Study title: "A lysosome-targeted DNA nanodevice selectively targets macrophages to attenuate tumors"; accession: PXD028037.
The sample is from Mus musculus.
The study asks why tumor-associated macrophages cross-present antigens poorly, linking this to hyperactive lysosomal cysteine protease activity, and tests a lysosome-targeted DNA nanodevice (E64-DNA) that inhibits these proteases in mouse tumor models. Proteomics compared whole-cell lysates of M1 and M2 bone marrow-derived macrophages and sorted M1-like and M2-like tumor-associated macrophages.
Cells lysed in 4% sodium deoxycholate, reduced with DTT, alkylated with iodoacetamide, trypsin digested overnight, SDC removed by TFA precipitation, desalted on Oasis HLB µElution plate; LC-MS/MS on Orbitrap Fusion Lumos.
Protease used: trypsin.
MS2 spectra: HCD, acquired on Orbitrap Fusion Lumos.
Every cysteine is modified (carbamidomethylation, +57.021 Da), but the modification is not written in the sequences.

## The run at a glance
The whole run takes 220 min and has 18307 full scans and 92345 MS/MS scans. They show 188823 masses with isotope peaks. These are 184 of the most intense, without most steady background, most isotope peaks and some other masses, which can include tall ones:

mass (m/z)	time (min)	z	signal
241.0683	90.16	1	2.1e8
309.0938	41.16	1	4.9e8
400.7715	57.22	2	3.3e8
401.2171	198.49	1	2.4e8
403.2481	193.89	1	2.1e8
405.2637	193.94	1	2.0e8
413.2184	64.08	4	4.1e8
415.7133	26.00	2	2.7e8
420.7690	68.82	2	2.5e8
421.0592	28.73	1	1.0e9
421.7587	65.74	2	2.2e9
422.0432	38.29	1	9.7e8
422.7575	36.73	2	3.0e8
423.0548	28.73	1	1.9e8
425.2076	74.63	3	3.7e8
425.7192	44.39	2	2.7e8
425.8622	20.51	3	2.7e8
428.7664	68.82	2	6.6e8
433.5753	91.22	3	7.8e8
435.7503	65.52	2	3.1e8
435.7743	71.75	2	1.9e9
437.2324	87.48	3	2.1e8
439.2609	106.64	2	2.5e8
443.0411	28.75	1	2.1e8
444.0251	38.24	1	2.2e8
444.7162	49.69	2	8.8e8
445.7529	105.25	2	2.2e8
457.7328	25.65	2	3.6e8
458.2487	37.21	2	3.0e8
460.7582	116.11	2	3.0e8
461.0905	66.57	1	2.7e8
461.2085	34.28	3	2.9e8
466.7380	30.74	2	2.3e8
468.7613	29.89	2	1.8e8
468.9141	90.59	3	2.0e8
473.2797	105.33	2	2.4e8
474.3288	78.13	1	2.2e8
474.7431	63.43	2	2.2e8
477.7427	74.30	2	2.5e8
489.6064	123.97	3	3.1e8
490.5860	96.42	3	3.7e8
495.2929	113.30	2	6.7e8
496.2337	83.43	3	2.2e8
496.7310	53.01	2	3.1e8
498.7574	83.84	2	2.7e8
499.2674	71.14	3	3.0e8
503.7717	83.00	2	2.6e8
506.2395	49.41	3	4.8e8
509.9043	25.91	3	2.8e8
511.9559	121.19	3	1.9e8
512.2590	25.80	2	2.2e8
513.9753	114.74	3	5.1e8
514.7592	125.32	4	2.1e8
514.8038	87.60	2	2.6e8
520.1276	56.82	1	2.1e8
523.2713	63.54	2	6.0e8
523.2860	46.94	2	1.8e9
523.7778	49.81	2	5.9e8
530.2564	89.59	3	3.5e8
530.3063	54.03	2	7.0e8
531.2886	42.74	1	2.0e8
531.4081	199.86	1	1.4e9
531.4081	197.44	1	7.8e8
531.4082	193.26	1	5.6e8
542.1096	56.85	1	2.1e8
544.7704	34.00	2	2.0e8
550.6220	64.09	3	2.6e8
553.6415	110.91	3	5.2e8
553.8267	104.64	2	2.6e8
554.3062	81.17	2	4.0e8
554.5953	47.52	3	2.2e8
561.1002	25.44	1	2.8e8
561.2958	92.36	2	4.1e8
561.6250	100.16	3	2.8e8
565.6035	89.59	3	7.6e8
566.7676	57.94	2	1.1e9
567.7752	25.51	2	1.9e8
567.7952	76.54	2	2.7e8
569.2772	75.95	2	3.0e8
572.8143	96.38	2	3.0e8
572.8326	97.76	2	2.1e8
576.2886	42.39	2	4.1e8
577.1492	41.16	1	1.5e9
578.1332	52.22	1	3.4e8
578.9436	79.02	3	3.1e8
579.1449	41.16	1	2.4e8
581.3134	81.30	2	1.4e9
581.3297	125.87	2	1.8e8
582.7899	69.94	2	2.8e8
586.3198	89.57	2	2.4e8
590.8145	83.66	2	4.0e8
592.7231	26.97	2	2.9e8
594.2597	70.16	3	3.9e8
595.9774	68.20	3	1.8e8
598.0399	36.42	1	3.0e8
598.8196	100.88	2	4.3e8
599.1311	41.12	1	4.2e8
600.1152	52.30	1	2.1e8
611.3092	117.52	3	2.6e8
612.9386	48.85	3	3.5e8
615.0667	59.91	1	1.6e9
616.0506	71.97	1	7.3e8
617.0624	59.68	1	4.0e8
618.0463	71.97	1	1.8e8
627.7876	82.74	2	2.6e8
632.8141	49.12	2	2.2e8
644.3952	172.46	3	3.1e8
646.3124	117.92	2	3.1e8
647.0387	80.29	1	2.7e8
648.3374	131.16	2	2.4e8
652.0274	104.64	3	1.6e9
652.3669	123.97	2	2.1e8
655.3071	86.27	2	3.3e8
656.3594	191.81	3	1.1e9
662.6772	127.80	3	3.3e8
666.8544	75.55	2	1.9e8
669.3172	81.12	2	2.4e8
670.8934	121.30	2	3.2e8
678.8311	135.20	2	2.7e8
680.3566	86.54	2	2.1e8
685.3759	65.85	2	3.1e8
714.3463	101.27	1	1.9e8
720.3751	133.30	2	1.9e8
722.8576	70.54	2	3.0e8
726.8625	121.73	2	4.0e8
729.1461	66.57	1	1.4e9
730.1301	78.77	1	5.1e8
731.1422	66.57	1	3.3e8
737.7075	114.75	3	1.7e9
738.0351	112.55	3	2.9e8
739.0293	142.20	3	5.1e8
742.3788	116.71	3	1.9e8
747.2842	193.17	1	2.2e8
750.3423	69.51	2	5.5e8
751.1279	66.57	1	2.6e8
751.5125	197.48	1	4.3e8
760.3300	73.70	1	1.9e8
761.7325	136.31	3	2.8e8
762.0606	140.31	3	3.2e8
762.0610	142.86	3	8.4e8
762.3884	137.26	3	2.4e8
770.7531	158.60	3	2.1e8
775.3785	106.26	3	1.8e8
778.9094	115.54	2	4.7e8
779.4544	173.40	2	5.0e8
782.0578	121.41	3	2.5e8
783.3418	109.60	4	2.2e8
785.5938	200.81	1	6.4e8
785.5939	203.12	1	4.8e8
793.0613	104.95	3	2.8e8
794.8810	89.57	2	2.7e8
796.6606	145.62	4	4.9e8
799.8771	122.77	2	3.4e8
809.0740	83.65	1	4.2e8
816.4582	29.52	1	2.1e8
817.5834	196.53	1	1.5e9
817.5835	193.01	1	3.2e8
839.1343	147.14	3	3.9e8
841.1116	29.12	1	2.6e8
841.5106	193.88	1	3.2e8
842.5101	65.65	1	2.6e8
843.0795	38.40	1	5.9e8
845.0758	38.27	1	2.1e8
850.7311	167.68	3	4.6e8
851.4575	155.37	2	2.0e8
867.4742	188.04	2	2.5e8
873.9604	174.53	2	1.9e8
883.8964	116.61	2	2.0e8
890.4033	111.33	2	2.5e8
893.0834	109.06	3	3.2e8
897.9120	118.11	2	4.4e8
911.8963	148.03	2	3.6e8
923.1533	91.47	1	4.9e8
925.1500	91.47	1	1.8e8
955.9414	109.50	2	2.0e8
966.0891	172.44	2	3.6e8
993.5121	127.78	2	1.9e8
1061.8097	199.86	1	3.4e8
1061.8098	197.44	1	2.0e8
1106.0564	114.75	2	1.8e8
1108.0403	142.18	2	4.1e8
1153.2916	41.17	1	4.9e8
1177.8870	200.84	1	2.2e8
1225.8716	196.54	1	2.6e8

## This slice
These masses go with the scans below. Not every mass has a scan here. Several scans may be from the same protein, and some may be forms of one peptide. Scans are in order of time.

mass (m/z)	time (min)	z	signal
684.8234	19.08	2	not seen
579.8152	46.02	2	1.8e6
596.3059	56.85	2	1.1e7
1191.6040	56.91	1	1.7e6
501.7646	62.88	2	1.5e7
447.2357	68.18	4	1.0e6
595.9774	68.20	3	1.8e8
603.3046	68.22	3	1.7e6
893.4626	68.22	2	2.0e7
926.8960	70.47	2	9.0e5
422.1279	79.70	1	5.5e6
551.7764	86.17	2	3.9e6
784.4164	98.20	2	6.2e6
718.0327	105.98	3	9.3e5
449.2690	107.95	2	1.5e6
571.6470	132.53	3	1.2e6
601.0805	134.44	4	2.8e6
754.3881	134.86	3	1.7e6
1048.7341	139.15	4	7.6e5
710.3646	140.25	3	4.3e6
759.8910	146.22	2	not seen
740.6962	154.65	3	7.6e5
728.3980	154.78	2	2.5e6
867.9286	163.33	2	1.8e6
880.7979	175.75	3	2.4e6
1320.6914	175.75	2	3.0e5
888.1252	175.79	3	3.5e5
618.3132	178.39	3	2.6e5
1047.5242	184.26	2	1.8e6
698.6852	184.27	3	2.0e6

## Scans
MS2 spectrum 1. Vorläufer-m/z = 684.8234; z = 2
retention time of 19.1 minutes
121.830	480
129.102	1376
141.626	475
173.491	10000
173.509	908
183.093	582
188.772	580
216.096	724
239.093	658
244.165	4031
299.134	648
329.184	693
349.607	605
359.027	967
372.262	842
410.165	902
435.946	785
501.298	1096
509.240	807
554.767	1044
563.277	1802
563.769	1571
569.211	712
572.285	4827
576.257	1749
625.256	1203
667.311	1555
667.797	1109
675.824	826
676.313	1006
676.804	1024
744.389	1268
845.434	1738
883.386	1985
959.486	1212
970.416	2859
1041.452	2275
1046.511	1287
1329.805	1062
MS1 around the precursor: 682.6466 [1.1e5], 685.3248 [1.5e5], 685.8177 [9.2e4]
Possible identities: {"(pyro)-QNPSNTNEEKPK": 0.99}
Fragment assignments: [(244.165, "y2"), (372.262, "y3"), (501.298, "y4"), (744.389, "y6"), (845.434, "y7"), (959.486, "y8"), (1046.511, "y9"), (572.285, "y10^2"), (410.165, "b4"), (625.256, "b6"), (129.102, "y1-H2O"), (563.277, "y10-H2O^2"), (563.769, "y10-NH3^2"), (675.824, "p-H2O^2"), (676.313, "p-NH3^2"), (299.134, "int NPS")]

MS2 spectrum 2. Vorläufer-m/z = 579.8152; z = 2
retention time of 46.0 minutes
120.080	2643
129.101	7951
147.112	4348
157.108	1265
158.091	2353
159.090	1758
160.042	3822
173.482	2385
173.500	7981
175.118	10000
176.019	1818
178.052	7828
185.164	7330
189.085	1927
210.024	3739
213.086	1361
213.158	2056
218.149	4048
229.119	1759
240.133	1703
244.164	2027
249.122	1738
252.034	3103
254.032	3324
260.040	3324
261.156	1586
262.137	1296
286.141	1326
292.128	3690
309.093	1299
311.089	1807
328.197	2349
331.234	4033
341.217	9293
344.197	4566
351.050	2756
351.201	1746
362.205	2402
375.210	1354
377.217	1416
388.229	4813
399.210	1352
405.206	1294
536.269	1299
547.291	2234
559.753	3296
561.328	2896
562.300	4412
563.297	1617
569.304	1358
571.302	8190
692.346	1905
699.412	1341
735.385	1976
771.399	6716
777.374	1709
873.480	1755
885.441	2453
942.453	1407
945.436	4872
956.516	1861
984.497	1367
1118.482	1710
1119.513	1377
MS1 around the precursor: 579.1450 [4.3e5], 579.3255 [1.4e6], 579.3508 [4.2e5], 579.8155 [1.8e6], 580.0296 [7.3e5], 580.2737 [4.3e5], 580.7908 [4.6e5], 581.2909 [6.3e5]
Possible identities: {"RELGSLDNVR": 0.90}
Fragment assignments: [(175.118, "y1"), (388.229, "y3"), (873.480, "y8"), (771.399, "b7"), (885.441, "b8"), (984.497, "b9"), (157.108, "y1-H2O"), (158.091, "y1-NH3"), (956.516, "a9"), (571.302, "p-NH3^2")]

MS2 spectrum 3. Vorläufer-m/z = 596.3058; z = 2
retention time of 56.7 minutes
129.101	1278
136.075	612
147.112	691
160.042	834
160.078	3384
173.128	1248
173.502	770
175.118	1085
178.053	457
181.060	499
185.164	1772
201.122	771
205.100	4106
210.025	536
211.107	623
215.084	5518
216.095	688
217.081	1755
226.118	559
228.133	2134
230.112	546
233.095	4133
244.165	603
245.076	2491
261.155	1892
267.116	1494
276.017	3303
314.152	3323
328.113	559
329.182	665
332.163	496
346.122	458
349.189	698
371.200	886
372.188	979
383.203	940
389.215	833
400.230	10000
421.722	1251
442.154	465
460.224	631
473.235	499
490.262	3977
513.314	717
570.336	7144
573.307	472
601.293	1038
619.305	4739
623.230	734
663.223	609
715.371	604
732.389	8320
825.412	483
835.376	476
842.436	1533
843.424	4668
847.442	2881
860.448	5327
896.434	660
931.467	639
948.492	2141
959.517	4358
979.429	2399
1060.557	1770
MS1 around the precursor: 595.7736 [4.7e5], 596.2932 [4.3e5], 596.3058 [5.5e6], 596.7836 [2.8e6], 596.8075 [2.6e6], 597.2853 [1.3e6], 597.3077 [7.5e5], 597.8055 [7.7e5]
Possible identities: {"MTVQLETQNK": 0.99}
Fragment assignments: [(147.112, "y1"), (261.155, "y2"), (389.215, "y3"), (490.262, "y4"), (619.305, "y5"), (732.389, "y6"), (860.448, "y7"), (959.517, "y8"), (1060.557, "y9"), (233.095, "b2"), (332.163, "b3"), (460.224, "b4"), (573.307, "b5"), (931.467, "b8"), (129.101, "y1-H2O"), (372.188, "y3-NH3"), (473.235, "y4-NH3"), (601.293, "y5-H2O"), (715.371, "y6-NH3"), (842.436, "y7-H2O"), (843.424, "y7-NH3"), (421.722, "y7-H2O^2"), (215.084, "b2-H2O"), (314.152, "b3-H2O"), (205.100, "a2"), (173.128, "int TV-CO"), (201.122, "int TV"), (228.133, "int VQ"), (230.112, "int TQ"), (329.182, "int TVQ")]
Looks chimeric with: DETNYGIPQR [z=2] - y1 175.118, b2 245.076, b3 346.122, y3 400.230, y4 513.314, y5 570.336, b5 623.230, y7 847.442, y8 948.492

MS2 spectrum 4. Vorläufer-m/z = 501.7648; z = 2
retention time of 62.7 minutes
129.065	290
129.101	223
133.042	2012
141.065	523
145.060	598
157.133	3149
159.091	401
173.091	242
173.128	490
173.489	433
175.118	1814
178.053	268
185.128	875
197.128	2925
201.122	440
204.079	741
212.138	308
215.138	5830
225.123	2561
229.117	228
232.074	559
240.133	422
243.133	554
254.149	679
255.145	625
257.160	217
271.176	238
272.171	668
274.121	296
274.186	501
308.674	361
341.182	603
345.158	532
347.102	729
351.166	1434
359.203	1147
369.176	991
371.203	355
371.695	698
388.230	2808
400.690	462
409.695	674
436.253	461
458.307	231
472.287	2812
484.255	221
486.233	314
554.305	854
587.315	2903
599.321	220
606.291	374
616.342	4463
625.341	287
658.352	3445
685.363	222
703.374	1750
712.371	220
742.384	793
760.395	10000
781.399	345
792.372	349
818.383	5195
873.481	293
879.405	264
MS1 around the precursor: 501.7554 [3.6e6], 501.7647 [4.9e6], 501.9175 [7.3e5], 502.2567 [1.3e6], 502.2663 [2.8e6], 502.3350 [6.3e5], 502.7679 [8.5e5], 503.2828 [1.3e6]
Relative to scan 2, this peptide measures about 156.10 Da lighter. The peaks in common include that scan's y1, y3 and y8.
Possible identities: {"ELGSLDNVR": 0.99}
Fragment assignments: [(175.118, "y1"), (274.186, "y2"), (388.230, "y3"), (616.342, "y5"), (308.674, "y5^2"), (703.374, "y6"), (760.395, "y7"), (873.481, "y8"), (243.133, "b2"), (257.160, "y2-NH3"), (371.203, "y3-NH3"), (486.233, "y4-NH3"), (599.321, "y5-NH3"), (685.363, "y6-H2O"), (742.384, "y7-H2O"), (371.695, "y7-H2O^2"), (225.123, "b2-H2O"), (369.176, "b4-H2O"), (215.138, "a2"), (145.060, "int GS"), (173.128, "int SL-CO"), (201.122, "int SL"), (229.117, "int LD")]
Looks chimeric with: ALCADLSPR [z=2] - b2 185.128, y2 272.171, b3 345.158, y3 359.203, y4 472.287, y5 587.315, y6 658.352, y7 818.383

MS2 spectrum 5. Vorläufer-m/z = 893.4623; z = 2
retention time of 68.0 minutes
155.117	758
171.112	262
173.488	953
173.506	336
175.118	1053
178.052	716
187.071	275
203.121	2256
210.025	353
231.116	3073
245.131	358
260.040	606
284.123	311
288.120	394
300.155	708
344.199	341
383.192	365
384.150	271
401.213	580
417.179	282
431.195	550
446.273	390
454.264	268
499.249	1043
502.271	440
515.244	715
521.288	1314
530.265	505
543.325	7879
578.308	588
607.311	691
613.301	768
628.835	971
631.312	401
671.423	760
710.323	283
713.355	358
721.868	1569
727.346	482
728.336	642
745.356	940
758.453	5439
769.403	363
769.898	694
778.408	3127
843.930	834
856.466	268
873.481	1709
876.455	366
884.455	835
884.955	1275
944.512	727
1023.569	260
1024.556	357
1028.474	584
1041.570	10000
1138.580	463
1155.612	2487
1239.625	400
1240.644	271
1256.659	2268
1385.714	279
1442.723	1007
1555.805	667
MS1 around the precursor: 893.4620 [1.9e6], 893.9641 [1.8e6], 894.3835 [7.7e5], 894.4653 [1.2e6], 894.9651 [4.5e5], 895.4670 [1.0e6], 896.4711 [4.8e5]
Possible identities: {"VMLGETNPADSKPGTIR": 0.99}
Fragment assignments: [(175.118, "y1"), (446.273, "y4"), (543.325, "y5"), (671.423, "y6"), (758.453, "y7"), (873.481, "y8"), (944.512, "y9"), (1041.570, "y10"), (521.288, "y10^2"), (1155.612, "y11"), (578.308, "y11^2"), (1256.659, "y12"), (628.835, "y12^2"), (1385.714, "y13"), (1442.723, "y14"), (721.868, "y14^2"), (1555.805, "y15"), (778.408, "y15^2"), (843.930, "y16^2"), (231.116, "b2"), (344.199, "b3"), (530.265, "b5"), (631.312, "b6"), (745.356, "b7"), (1028.474, "b10"), (1023.569, "y10-H2O"), (1138.580, "y11-NH3"), (1239.625, "y12-NH3"), (713.355, "y14-NH3^2"), (769.403, "y15-H2O^2"), (769.898, "y15-NH3^2"), (613.301, "b6-H2O"), (727.346, "b7-H2O"), (728.336, "b7-NH3"), (203.121, "a2"), (502.271, "a5"), (884.455, "p-H2O^2"), (884.955, "p-NH3^2"), (171.112, "int LG"), (187.071, "int GE"), (245.131, "int ML"), (284.123, "int PAD"), (288.120, "int GET"), (300.155, "int LGE"), (431.195, "int MLGE"), (499.249, "int PADSK")]

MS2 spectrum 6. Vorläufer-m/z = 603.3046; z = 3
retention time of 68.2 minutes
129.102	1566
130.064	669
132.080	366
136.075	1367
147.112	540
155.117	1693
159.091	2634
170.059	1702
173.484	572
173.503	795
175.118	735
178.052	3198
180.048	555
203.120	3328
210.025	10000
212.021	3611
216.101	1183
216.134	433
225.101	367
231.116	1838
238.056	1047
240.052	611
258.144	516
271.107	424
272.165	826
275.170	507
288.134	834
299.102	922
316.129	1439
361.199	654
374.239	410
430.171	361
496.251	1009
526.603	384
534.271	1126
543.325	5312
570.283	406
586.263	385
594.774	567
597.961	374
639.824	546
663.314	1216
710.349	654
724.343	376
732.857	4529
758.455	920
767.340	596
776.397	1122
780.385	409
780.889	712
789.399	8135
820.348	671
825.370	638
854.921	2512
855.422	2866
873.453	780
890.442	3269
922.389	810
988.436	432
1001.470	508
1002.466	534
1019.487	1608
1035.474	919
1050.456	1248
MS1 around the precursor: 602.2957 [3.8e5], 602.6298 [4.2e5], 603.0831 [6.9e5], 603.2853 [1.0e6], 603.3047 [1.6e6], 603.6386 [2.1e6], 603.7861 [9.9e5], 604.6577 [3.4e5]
Possible identities: {"VMLGETNPADSKPGTIR and a sodium ion in place of a proton (+21.982 Da), position not fixed by the fragments": 0.40}
Fragment assignments: [(175.118, "y1"), (543.325, "y5"), (272.165, "y5^2"), (758.455, "y7"), (639.824, "y12^2"), (732.857, "y14^2"), (789.399, "y15^2"), (526.603, "y15^3"), (854.921, "y16^2"), (570.283, "y16^3"), (231.116, "b2"), (1050.456, "b10"), (724.343, "y14-NH3^2"), (780.385, "y15-H2O^2"), (780.889, "y15-NH3^2"), (203.120, "a2"), (855.422, "y16^2 iso1")]

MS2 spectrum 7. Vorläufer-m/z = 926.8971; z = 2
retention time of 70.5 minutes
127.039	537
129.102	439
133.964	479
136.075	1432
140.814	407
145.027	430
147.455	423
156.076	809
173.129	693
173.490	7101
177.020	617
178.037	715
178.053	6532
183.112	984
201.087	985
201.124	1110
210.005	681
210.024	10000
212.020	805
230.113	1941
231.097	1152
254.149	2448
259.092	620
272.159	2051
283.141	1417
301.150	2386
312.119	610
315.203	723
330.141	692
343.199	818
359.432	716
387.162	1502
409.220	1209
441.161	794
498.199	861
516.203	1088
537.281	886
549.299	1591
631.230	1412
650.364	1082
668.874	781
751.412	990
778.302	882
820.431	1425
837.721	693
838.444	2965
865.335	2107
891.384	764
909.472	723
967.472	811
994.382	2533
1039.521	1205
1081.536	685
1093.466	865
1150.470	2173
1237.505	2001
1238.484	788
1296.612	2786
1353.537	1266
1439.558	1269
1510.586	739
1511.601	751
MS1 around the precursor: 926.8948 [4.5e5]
Possible identities: {"ISAAASDSGVESFDEGSSH": 0.99}
Fragment assignments: [(156.076, "y1"), (330.141, "y3"), (387.162, "y4"), (516.203, "y5"), (631.230, "y6"), (778.302, "y7"), (865.335, "y8"), (994.382, "y9"), (1150.470, "y11"), (1237.505, "y12"), (1439.558, "y14"), (1510.586, "y15"), (201.124, "b2"), (272.159, "b3"), (343.199, "b4"), (498.199, "y5-H2O"), (183.112, "b2-H2O"), (254.149, "b3-H2O"), (173.129, "a2"), (315.203, "a4"), (230.113, "int SAA"), (301.150, "int SAAA"), (1511.601, "y15 iso1")]

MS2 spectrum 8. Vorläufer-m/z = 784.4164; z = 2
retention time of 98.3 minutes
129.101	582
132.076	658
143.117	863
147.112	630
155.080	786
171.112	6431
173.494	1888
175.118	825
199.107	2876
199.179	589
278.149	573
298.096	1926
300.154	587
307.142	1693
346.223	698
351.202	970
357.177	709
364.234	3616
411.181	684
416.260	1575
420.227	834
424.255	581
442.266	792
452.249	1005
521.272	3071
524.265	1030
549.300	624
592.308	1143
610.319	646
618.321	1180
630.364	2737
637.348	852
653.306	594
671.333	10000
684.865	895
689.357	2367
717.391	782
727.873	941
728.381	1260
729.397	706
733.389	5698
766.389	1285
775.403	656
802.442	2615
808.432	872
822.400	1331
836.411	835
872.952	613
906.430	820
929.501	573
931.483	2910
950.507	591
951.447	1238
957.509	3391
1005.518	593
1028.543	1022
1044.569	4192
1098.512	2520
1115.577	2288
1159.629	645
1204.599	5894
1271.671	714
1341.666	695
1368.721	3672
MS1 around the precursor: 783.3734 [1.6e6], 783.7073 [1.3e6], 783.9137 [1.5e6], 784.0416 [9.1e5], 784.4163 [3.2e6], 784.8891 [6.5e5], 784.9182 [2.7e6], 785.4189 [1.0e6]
Possible identities: {"ILHCLELASDIQR": 0.99}
Fragment assignments: [(175.118, "y1"), (416.260, "y3"), (618.321, "y5"), (689.357, "y6"), (802.442, "y7"), (931.483, "y8"), (1044.569, "y9"), (1204.599, "y10"), (1341.666, "y11"), (671.333, "y11^2"), (727.873, "y12^2"), (364.234, "b3"), (524.265, "b4"), (637.348, "b5"), (766.389, "b6"), (950.507, "b8"), (346.223, "b3-H2O"), (199.179, "a2"), (775.403, "p-H2O^2"), (357.177, "int DIQ"), (411.181, "int LHC"), (728.381, "y12^2 iso1")]
Looks chimeric with: TPPGVSAPTEPLLCK [z=2] - y1 147.112, b2 199.107, y2 307.142, y3 420.227, b5 452.249, b7 610.319, y5 630.364, y8 957.509, y9 1028.543, y10 1115.577, y12 1271.671, y13 1368.721

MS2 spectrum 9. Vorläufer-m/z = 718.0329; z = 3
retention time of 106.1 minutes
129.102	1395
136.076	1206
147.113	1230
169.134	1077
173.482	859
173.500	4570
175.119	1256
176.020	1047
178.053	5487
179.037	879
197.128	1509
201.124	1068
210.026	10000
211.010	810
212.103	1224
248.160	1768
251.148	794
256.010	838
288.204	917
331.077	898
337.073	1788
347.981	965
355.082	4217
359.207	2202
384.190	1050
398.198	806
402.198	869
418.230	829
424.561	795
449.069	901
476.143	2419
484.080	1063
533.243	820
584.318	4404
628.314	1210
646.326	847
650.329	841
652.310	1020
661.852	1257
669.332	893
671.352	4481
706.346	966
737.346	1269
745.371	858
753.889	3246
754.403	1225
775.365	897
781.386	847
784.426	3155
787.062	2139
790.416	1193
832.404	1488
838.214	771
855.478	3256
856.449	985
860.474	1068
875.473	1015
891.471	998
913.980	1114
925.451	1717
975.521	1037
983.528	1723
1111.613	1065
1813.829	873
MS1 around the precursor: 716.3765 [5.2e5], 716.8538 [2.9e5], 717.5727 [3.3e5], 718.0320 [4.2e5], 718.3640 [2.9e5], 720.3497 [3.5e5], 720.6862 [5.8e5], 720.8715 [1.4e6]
Possible identities: {"MSGGSLIPSPNQQALSPQPSR": 0.99}
Fragment assignments: [(175.119, "y1"), (359.207, "y3"), (584.318, "y5"), (671.352, "y6"), (784.426, "y7"), (855.478, "y8"), (983.528, "y9"), (1111.613, "y10"), (661.852, "y12^2"), (753.889, "y14^2"), (533.243, "b6"), (646.326, "b7"), (745.371, "y14-NH3^2"), (628.314, "b7-H2O"), (652.310, "int PSPNQQ")]

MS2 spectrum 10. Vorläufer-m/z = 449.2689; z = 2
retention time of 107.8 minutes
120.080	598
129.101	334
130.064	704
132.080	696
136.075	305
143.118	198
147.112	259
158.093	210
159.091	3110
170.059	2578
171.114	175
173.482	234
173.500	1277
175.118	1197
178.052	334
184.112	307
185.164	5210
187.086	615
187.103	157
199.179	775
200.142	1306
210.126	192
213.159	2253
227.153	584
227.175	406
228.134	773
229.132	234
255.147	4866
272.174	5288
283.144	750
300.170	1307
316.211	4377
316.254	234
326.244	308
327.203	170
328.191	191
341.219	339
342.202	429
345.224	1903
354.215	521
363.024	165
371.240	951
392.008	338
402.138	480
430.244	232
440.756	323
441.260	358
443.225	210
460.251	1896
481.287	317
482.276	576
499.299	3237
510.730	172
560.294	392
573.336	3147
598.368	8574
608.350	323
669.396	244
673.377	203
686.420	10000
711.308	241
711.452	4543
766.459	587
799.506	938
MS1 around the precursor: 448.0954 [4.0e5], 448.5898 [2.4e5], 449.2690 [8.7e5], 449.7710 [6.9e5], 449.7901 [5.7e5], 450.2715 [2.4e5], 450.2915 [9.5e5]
Possible identities: {"WLVQVPR": 0.99}
Fragment assignments: [(175.118, "y1"), (272.174, "y2"), (371.240, "y3"), (499.299, "y4"), (598.368, "y5"), (711.452, "y6"), (300.170, "b2"), (158.093, "y1-NH3"), (255.147, "y2-NH3"), (354.215, "y3-NH3"), (481.287, "y4-H2O"), (482.276, "y4-NH3"), (608.350, "b5-H2O"), (440.756, "p-NH3^2"), (228.134, "int VQ"), (327.203, "int VQV"), (341.219, "int LVQ"), (159.091, "immonium W"), (441.260, "p-NH3^2 iso1")]
Looks chimeric with: VILLDVAR [z=2] - b2 213.159, b3 326.244, y3 345.224, y4 460.251, y5 573.336, y6 686.420, y7 799.506

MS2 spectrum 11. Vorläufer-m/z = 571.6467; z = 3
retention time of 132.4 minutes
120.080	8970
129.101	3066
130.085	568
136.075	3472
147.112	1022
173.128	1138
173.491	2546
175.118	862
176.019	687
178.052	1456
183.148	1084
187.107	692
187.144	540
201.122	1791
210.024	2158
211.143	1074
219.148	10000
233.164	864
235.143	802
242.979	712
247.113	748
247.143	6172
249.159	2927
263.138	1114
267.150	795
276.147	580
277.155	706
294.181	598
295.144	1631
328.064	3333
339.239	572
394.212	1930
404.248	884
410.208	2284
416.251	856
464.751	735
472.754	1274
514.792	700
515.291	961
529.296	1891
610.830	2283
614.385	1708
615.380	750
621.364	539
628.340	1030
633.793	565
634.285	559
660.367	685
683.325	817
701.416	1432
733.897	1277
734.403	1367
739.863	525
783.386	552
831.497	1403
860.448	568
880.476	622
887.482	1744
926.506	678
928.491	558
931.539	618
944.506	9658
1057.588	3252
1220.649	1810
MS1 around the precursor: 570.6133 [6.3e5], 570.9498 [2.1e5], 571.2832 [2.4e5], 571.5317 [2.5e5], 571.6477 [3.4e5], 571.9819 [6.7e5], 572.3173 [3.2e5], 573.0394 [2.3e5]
Possible identities: {"VFFVYIGGESPLKEK": 0.99}
Fragment assignments: [(147.112, "y1"), (404.248, "y3"), (614.385, "y5"), (701.416, "y6"), (887.482, "y8"), (944.506, "y9"), (472.754, "y9^2"), (1057.588, "y10"), (529.296, "y10^2"), (1220.649, "y11"), (610.830, "y11^2"), (660.367, "y12^2"), (733.897, "y13^2"), (247.143, "b2"), (394.212, "b3"), (129.101, "y1-H2O"), (130.085, "y1-NH3"), (219.148, "a2"), (183.148, "int PL-CO"), (211.143, "int PL"), (235.143, "int VY-CO"), (249.159, "int YI-CO"), (263.138, "int VY"), (267.150, "int FF-CO"), (277.155, "int YI"), (295.144, "int FF"), (339.239, "int PLK"), (410.208, "int FVY"), (120.080, "immonium F"), (136.075, "immonium Y"), (734.403, "y13^2 iso1")]

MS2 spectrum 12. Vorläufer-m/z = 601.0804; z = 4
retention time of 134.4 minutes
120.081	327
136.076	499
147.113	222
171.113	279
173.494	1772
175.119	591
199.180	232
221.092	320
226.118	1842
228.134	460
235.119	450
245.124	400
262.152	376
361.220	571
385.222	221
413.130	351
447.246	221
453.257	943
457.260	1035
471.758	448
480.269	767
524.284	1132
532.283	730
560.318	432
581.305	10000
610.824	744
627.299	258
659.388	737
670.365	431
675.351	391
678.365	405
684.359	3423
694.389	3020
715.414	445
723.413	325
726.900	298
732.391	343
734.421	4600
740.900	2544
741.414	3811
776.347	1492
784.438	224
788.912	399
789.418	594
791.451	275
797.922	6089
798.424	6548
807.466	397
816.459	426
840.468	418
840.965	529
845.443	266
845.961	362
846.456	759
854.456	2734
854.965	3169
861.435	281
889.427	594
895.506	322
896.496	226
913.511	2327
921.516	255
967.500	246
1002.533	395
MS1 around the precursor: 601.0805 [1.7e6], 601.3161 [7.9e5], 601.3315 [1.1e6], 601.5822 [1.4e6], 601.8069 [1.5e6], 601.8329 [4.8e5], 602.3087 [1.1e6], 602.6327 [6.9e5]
Possible identities: {"IRDLKDPHSSAFLNLIGYVSR": 0.99}
Fragment assignments: [(175.119, "y1"), (262.152, "y2"), (361.220, "y3"), (524.284, "y4"), (581.305, "y5"), (694.389, "y6"), (807.466, "y7"), (921.516, "y8"), (385.222, "b3"), (610.824, "b11^2"), (684.359, "b12^2"), (740.900, "b13^2"), (797.922, "b14^2"), (532.283, "b14^3"), (854.456, "b15^2"), (245.124, "y2-NH3"), (723.413, "b6-H2O"), (675.351, "b12-H2O^2"), (732.391, "b13-NH3^2"), (788.912, "b14-H2O^2"), (171.113, "int IG"), (221.092, "int GY"), (228.134, "int LN"), (235.119, "int PH"), (120.081, "immonium F"), (136.076, "immonium Y"), (789.418, "b14-H2O^2 iso1"), (798.424, "b14^2 iso1"), (854.965, "b15^2 iso1")]

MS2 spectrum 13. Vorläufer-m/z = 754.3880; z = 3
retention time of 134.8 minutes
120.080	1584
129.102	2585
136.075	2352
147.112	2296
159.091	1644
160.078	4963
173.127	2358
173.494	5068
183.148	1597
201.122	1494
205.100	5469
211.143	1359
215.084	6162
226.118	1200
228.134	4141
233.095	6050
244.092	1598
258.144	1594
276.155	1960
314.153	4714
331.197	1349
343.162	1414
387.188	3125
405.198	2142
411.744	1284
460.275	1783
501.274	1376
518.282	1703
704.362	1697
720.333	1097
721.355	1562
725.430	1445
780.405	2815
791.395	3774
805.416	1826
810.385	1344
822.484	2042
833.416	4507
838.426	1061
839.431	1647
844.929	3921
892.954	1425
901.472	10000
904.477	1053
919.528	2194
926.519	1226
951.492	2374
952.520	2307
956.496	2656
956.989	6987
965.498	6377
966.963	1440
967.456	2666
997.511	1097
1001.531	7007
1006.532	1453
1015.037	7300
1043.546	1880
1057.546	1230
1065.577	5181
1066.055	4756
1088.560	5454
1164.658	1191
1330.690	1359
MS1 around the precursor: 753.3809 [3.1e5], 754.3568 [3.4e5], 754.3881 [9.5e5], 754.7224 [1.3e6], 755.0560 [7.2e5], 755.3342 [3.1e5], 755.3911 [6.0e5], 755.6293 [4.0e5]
Relative to scan 3, the neutral mass is about 1069.55 Da heavier. The peaks in common include scan 3's b2 and y1. Moved by the same mass: that scan's y2 to 1330.690 (y11 here).
Possible identities: {"MTVQLETQNKSPLSWIEEK": 0.99}
Fragment assignments: [(147.112, "y1"), (276.155, "y2"), (405.198, "y3"), (518.282, "y4"), (704.362, "y5"), (791.395, "y6"), (904.477, "y7"), (1001.531, "y8"), (501.274, "y8^2"), (1088.560, "y9"), (1330.690, "y11"), (780.405, "y13^2"), (844.929, "y14^2"), (901.472, "y15^2"), (965.498, "y16^2"), (1015.037, "y17^2"), (233.095, "b2"), (129.102, "y1-H2O"), (258.144, "y2-H2O"), (387.188, "y3-H2O"), (892.954, "y15-NH3^2"), (956.496, "y16-H2O^2"), (956.989, "y16-NH3^2"), (1006.532, "y17-NH3^2"), (215.084, "b2-H2O"), (314.153, "b3-H2O"), (205.100, "a2"), (173.127, "int TV-CO"), (183.148, "int PL-CO"), (201.122, "int TV"), (211.143, "int PL"), (228.134, "int VQ"), (159.091, "immonium W")]

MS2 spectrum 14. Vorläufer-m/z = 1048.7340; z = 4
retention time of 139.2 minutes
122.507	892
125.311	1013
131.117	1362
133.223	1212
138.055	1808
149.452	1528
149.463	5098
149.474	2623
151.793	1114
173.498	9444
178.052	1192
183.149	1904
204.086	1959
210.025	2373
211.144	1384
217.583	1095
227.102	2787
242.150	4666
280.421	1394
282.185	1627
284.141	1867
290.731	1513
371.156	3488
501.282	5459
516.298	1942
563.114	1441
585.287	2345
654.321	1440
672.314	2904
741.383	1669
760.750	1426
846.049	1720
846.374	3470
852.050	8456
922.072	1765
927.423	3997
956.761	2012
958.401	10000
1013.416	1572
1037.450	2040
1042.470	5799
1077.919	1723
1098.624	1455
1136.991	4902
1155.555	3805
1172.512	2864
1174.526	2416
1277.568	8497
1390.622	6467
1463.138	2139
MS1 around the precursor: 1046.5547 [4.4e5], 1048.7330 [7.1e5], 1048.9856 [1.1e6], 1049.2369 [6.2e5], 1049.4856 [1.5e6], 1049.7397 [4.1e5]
Possible identities: {"IQVDESPSADLLGSPEPLATQQPQEEEEHCASSMPWAK": 0.90}
Fragment assignments: [(501.282, "y4"), (1037.450, "y9"), (1174.526, "y10"), (958.401, "y16^2"), (1136.991, "y19^2"), (1172.512, "y20^2"), (1277.568, "y22^2"), (852.050, "y22^3"), (1390.622, "y24^2"), (927.423, "y24^3"), (242.150, "b2"), (585.287, "b5"), (672.314, "b6"), (1042.470, "b10"), (1155.555, "b11"), (1013.416, "y17-H2O^2"), (183.149, "int PL-CO"), (211.144, "int PL"), (227.102, "int PE"), (284.141, "int PW"), (371.156, "int PSAD")]

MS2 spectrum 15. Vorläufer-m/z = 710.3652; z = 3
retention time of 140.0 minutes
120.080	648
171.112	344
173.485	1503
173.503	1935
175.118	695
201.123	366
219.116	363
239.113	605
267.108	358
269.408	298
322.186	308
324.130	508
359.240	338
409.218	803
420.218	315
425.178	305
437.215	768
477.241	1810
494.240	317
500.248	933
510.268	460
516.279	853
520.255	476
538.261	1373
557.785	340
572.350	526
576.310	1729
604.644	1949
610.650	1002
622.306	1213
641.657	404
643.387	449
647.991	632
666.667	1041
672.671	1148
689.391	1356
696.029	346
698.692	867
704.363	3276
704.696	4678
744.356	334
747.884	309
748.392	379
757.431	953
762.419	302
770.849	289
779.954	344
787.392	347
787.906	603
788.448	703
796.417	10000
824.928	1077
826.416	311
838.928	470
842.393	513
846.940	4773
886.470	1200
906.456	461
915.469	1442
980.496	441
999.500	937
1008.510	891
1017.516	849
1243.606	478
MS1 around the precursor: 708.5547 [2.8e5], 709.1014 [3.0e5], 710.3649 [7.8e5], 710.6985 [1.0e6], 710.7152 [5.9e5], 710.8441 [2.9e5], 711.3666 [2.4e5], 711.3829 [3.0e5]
Possible identities: no peptide assigned

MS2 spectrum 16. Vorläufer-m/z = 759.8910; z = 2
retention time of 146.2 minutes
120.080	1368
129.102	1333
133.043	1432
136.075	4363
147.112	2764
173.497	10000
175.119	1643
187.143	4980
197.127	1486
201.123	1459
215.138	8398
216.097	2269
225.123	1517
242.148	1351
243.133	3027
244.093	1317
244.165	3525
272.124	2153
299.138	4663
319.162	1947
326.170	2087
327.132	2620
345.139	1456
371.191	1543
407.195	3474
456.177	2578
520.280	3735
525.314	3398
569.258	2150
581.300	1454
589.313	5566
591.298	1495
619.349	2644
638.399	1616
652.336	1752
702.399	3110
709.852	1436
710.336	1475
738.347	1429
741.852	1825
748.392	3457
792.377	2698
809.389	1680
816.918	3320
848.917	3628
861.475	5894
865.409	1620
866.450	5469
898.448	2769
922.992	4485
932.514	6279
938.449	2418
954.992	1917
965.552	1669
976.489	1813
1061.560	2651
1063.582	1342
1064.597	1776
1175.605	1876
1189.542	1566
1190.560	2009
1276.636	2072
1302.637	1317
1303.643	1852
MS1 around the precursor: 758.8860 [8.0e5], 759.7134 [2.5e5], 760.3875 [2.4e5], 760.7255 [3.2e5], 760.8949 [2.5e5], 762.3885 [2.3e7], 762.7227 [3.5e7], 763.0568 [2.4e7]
Possible identities: {"ELTNEALEVLMEK": 0.99}
Fragment assignments: [(147.112, "y1"), (407.195, "y3"), (520.280, "y4"), (619.349, "y5"), (748.392, "y6"), (861.475, "y7"), (932.514, "y8"), (1061.560, "y9"), (1175.605, "y10"), (1276.636, "y11"), (243.133, "b2"), (129.102, "y1-H2O"), (225.123, "b2-H2O"), (326.170, "b3-H2O"), (569.258, "b5-H2O"), (215.138, "a2"), (327.132, "int TNE-H2O"), (345.139, "int TNE")]

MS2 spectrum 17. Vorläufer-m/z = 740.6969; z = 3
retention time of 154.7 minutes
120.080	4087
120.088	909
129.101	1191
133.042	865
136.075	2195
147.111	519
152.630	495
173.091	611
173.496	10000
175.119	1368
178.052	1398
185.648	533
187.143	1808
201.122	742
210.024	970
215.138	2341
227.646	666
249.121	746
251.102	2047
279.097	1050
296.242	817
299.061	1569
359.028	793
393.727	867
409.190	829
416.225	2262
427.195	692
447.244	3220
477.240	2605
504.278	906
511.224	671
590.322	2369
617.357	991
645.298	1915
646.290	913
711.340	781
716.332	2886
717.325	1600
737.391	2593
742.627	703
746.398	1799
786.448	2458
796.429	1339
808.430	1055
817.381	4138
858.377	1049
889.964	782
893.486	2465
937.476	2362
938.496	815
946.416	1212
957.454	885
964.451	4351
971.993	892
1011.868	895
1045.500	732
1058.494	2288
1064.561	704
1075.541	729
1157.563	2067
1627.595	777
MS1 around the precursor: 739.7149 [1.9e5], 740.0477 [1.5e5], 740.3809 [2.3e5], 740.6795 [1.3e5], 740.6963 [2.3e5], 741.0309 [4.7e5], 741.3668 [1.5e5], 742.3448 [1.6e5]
Possible identities: {"ISPFHEFAEVVFTANDSGPR": 0.99}
Fragment assignments: [(175.119, "y1"), (416.225, "y4"), (645.298, "y6"), (716.332, "y7"), (817.381, "y8"), (409.190, "y8^2"), (964.451, "y9"), (201.122, "b2"), (711.340, "b6"), (1058.494, "b9"), (1157.563, "b10"), (1045.500, "y10-H2O"), (120.080, "immonium F")]

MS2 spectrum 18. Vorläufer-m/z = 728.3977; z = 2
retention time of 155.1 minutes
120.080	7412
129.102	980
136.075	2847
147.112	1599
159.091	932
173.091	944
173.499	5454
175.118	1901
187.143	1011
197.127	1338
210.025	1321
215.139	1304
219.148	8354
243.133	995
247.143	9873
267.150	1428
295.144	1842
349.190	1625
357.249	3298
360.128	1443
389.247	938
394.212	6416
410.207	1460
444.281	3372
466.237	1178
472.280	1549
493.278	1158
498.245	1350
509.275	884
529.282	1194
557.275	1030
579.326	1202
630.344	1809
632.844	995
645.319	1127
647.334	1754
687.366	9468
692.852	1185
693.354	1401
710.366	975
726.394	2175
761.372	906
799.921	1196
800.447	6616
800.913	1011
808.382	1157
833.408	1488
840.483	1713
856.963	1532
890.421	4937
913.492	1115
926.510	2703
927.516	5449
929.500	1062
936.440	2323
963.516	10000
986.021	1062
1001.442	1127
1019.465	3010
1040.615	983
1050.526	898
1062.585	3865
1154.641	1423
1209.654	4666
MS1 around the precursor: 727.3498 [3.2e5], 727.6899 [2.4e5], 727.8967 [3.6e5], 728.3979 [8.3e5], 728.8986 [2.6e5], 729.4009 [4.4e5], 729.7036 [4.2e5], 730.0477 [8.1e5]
Relative to scan 11, the neutral mass is about 257.14 Da lighter. Shared peaks include that scan's b2, b3 and y1. Moved by the same mass: scan 11's y5 to 357.249 (y3 here), y6 to 444.281 (y4 here), y8 to 630.344 (y6 here), y9 to 687.366 (y7 here), y10 to 800.447 (y8 here).
Possible identities: {"VFFVYIGGESPLK": 0.99}
Fragment assignments: [(147.112, "y1"), (357.249, "y3"), (444.281, "y4"), (630.344, "y6"), (687.366, "y7"), (800.447, "y8"), (963.516, "y9"), (1062.585, "y10"), (1209.654, "y11"), (247.143, "b2"), (394.212, "b3"), (493.278, "b4"), (129.102, "y1-H2O"), (219.148, "a2"), (267.150, "int FF-CO"), (295.144, "int FF"), (410.207, "int FVY"), (557.275, "int FFVY"), (120.080, "immonium F"), (136.075, "immonium Y")]
Looks chimeric with: TAQNLSIFLGSFR [z=2] - b2 173.091, y1 175.118, y4 466.237, y5 579.326, y6 726.394, y8 926.510

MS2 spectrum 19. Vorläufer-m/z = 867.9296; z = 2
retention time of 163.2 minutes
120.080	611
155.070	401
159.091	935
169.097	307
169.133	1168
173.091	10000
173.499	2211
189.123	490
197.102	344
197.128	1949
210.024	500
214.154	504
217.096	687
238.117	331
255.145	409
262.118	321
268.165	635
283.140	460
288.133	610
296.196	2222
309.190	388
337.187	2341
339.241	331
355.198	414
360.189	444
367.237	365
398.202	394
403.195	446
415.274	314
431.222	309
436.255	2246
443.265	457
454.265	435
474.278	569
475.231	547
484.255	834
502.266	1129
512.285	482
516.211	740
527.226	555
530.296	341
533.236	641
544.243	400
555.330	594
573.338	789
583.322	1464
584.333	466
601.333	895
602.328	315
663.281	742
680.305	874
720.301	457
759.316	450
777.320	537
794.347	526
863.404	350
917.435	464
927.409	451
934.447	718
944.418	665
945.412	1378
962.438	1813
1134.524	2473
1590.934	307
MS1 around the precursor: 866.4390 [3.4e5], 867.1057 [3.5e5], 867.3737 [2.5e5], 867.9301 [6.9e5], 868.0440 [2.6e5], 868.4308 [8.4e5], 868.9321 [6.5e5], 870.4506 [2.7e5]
Possible identities: {"FSAPVVPSSFNFGGPAPG": 0.90}
Fragment assignments: [(173.091, "y2"), (398.202, "y5"), (863.404, "y9"), (1134.524, "y12"), (403.195, "b4"), (502.266, "b5"), (601.333, "b6"), (217.096, "b2-H2O"), (288.133, "b3-H2O"), (484.255, "b5-H2O"), (583.322, "b6-H2O"), (573.338, "a6"), (262.118, "int FGG"), (268.165, "int APV"), (283.140, "int GGPA"), (296.196, "int PVV"), (355.198, "int SAPV"), (533.236, "int PSSFN"), (680.305, "int PSSFNF"), (120.080, "immonium F")]

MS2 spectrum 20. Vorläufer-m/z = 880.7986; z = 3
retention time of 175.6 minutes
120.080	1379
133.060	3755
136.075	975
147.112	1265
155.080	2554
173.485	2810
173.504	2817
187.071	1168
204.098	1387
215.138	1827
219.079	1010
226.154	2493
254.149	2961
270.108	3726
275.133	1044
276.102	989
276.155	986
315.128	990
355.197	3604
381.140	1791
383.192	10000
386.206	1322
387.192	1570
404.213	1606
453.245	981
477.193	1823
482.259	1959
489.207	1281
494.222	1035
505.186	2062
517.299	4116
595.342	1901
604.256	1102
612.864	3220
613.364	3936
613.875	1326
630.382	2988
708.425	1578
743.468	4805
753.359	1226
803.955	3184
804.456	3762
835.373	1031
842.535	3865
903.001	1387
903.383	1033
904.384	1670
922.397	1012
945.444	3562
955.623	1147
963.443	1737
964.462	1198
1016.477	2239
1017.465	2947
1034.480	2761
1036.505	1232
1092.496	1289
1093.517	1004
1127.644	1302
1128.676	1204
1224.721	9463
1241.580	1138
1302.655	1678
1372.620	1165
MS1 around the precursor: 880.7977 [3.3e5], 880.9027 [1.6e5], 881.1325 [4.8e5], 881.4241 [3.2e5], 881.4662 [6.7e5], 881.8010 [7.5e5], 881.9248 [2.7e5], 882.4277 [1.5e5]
Possible identities: {"ITFTGEADQAPGVEPGDIVLLLQEK": 0.99}
Fragment assignments: [(147.112, "y1"), (276.155, "y2"), (404.213, "y3"), (517.299, "y4"), (630.382, "y5"), (743.468, "y6"), (842.535, "y7"), (955.623, "y8"), (1224.721, "y11"), (612.864, "y11^2"), (803.955, "y15^2"), (215.138, "b2"), (963.443, "b9"), (1034.480, "b10"), (386.206, "y3-H2O"), (387.192, "y3-NH3"), (1016.477, "b10-H2O"), (155.080, "int PG"), (187.071, "int GE"), (254.149, "int PGV"), (270.108, "int PGD"), (315.128, "int ADQ"), (383.192, "int PGVE"), (482.259, "int PGDIV"), (595.342, "int PGDIVL"), (120.080, "immonium F"), (613.364, "y11^2 iso1"), (804.456, "y15^2 iso1")]

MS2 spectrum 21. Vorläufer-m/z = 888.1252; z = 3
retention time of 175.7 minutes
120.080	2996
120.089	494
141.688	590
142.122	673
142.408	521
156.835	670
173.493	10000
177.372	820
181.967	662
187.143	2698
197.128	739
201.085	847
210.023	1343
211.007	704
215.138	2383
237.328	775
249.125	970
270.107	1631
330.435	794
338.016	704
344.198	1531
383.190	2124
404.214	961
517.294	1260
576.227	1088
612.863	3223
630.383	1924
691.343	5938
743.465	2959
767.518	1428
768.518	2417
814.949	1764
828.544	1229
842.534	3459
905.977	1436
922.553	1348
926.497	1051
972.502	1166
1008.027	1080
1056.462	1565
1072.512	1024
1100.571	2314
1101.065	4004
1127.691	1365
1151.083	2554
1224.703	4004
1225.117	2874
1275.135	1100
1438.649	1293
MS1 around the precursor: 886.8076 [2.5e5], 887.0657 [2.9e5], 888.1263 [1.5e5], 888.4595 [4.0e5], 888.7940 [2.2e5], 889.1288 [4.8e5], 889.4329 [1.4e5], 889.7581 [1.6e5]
Possible identities: {"ITFTGEADQAPGVEPGDIVLLLQEK, carrying a sodium ion in place of a proton (+21.982 Da) at an undetermined site": 0.40}
Fragment assignments: [(404.214, "y3"), (517.294, "y4"), (630.383, "y5"), (743.465, "y6"), (842.534, "y7"), (1224.703, "y11"), (612.863, "y11^2"), (814.949, "y15^2"), (1100.571, "y21^2"), (1151.083, "y22^2"), (1275.135, "y24^2"), (215.138, "b2"), (1438.649, "b14"), (905.977, "y17-NH3^2"), (197.128, "b2-H2O"), (344.198, "b3-H2O"), (187.143, "a2"), (201.085, "int EA"), (249.125, "int TF"), (270.107, "int PGD"), (383.190, "int PGDI"), (120.080, "immonium F"), (1101.065, "y21^2 iso1")]

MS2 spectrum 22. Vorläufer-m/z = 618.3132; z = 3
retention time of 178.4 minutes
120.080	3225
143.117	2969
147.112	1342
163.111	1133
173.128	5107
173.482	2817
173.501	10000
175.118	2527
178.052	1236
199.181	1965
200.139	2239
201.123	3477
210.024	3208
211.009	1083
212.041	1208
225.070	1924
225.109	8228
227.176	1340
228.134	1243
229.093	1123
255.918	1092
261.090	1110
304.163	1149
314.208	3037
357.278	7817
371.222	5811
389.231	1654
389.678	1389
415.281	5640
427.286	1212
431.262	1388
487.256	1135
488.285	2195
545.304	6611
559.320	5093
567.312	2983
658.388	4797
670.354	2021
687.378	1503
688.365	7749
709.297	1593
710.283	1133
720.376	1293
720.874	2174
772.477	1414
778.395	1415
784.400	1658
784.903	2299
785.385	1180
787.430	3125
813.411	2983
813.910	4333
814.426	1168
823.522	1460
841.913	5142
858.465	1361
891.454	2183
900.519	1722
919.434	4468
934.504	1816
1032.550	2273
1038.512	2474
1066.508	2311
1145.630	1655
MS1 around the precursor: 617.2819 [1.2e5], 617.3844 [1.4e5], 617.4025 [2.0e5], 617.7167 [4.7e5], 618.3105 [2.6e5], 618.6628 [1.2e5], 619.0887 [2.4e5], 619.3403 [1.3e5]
Possible identities: unknown

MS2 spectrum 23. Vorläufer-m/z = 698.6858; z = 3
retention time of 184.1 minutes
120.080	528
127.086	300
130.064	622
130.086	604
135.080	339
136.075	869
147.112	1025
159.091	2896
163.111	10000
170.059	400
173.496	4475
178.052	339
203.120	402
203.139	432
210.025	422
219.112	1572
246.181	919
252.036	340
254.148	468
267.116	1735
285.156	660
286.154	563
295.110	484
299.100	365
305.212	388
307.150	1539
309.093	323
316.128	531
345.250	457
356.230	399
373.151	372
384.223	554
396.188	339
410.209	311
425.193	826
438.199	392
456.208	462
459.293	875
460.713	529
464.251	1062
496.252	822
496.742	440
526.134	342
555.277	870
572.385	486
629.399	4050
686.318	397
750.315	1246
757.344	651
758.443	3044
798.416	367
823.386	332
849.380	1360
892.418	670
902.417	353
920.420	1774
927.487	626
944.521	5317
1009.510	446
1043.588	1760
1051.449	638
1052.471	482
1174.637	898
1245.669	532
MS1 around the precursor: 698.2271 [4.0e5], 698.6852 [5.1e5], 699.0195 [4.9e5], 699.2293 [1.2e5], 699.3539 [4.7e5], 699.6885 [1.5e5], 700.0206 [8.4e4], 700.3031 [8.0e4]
Possible identities: {"YMN(deam)SGPVVAMVWEGLNVVK": 0.90}
Fragment assignments: [(147.112, "y1"), (246.181, "y2"), (345.250, "y3"), (459.293, "y4"), (572.385, "y5"), (629.399, "y6"), (758.443, "y7"), (944.521, "y8"), (1043.588, "y9"), (1174.637, "y10"), (1245.669, "y11"), (295.110, "b2"), (750.315, "b7"), (849.380, "b8"), (920.420, "b9"), (1051.449, "b10"), (130.086, "y1-NH3"), (927.487, "y8-NH3"), (464.251, "y8-NH3^2"), (902.417, "b9-H2O"), (267.116, "a2"), (892.418, "a9"), (254.148, "int GPV"), (285.156, "int GLN"), (286.154, "int VW"), (316.128, "int WE"), (373.151, "int WEG"), (384.223, "int GLNV"), (136.075, "immonium Y"), (159.091, "immonium W")]

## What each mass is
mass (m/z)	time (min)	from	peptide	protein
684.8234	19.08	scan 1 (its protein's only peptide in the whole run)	(pyro)-QNPSNTNEEKPK	Wbp4 (rests on one peptide)
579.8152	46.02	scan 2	RELGSLDNVR	Blvra
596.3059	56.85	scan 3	MTVQLETQNK	Blvra
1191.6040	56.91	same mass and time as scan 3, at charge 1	MTVQLETQNK	Blvra
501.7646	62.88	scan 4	ELGSLDNVR	Blvra
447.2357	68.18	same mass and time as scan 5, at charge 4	VMLGETNPADSKPGTIR	Nme1 (or a close relative)
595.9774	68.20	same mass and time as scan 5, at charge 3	VMLGETNPADSKPGTIR	Nme1 (or a close relative)
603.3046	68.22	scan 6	VMLGETNPADSKPGTIR with a sodium ion in place of a proton (+21.982 Da); the site is not settled (only a guess)	Nme1 (or a close relative), if the peptide is right
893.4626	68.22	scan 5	VMLGETNPADSKPGTIR	Nme1 (or a close relative)
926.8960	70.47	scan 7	ISAAASDSGVESFDEGSSH	Eps8
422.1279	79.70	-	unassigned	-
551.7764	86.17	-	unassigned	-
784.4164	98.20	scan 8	ILHCLELASDIQR	Blvra
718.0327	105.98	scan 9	MSGGSLIPSPNQQALSPQPSR	Mavs
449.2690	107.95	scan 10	WLVQVPR	Ampd2
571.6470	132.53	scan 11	VFFVYIGGESPLKEK	Tmx3
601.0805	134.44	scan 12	IRDLKDPHSSAFLNLIGYVSR	Blvra
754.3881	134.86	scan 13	MTVQLETQNKSPLSWIEEK	Blvra
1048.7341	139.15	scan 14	IQVDESPSADLLGSPEPLATQQPQEEEEHCASSMPWAK	Mavs
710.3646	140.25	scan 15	unassigned	-
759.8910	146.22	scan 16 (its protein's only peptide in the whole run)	ELTNEALEVLMEK	Dhx58 (rests on one peptide)
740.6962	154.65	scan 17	ISPFHEFAEVVFTANDSGPR	TTR of Bos taurus, a contaminant
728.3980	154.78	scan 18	VFFVYIGGESPLK	Tmx3
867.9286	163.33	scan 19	FSAPVVPSSFNFGGPAPG	Ipo7
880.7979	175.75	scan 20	ITFTGEADQAPGVEPGDIVLLLQEK	Dnaja2
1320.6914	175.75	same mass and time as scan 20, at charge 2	ITFTGEADQAPGVEPGDIVLLLQEK	Dnaja2
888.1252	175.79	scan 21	ITFTGEADQAPGVEPGDIVLLLQEK with a sodium ion in place of a proton (+21.982 Da); the site is not settled (only a guess)	Dnaja2, if the peptide is right
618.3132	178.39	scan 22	unassigned	-
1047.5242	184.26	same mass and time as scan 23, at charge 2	YMN(deam)SGPVVAMVWEGLNVVK	a variant or close relative of Nme1
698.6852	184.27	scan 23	YMN(deam)SGPVVAMVWEGLNVVK	a variant or close relative of Nme1

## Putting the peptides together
- Scans 2, 3, 4, 8, 12 and 13: 6 peptides of Biliverdin reductase A (Blvra, Q9CY64). These scans cover residues 24-54, 200-218 and 277-289 of its 295 residues.
- Scans 5 and 23: 2 peptides of Nucleoside diphosphate kinase A (Nme1, P15532) or of its close relatives. Scan 6 may belong here too.
- Scans 9 and 14: 2 peptides of Mitochondrial antiviral-signaling protein (Mavs, Q8VCF0). These scans cover residues 171-191 and 441-478 of its 503 residues.
- Scans 11 and 18: 2 peptides of Protein disulfide-isomerase TMX3 (Tmx3, Q8BXZ1). These scans cover residues 155-169 of its 456 residues.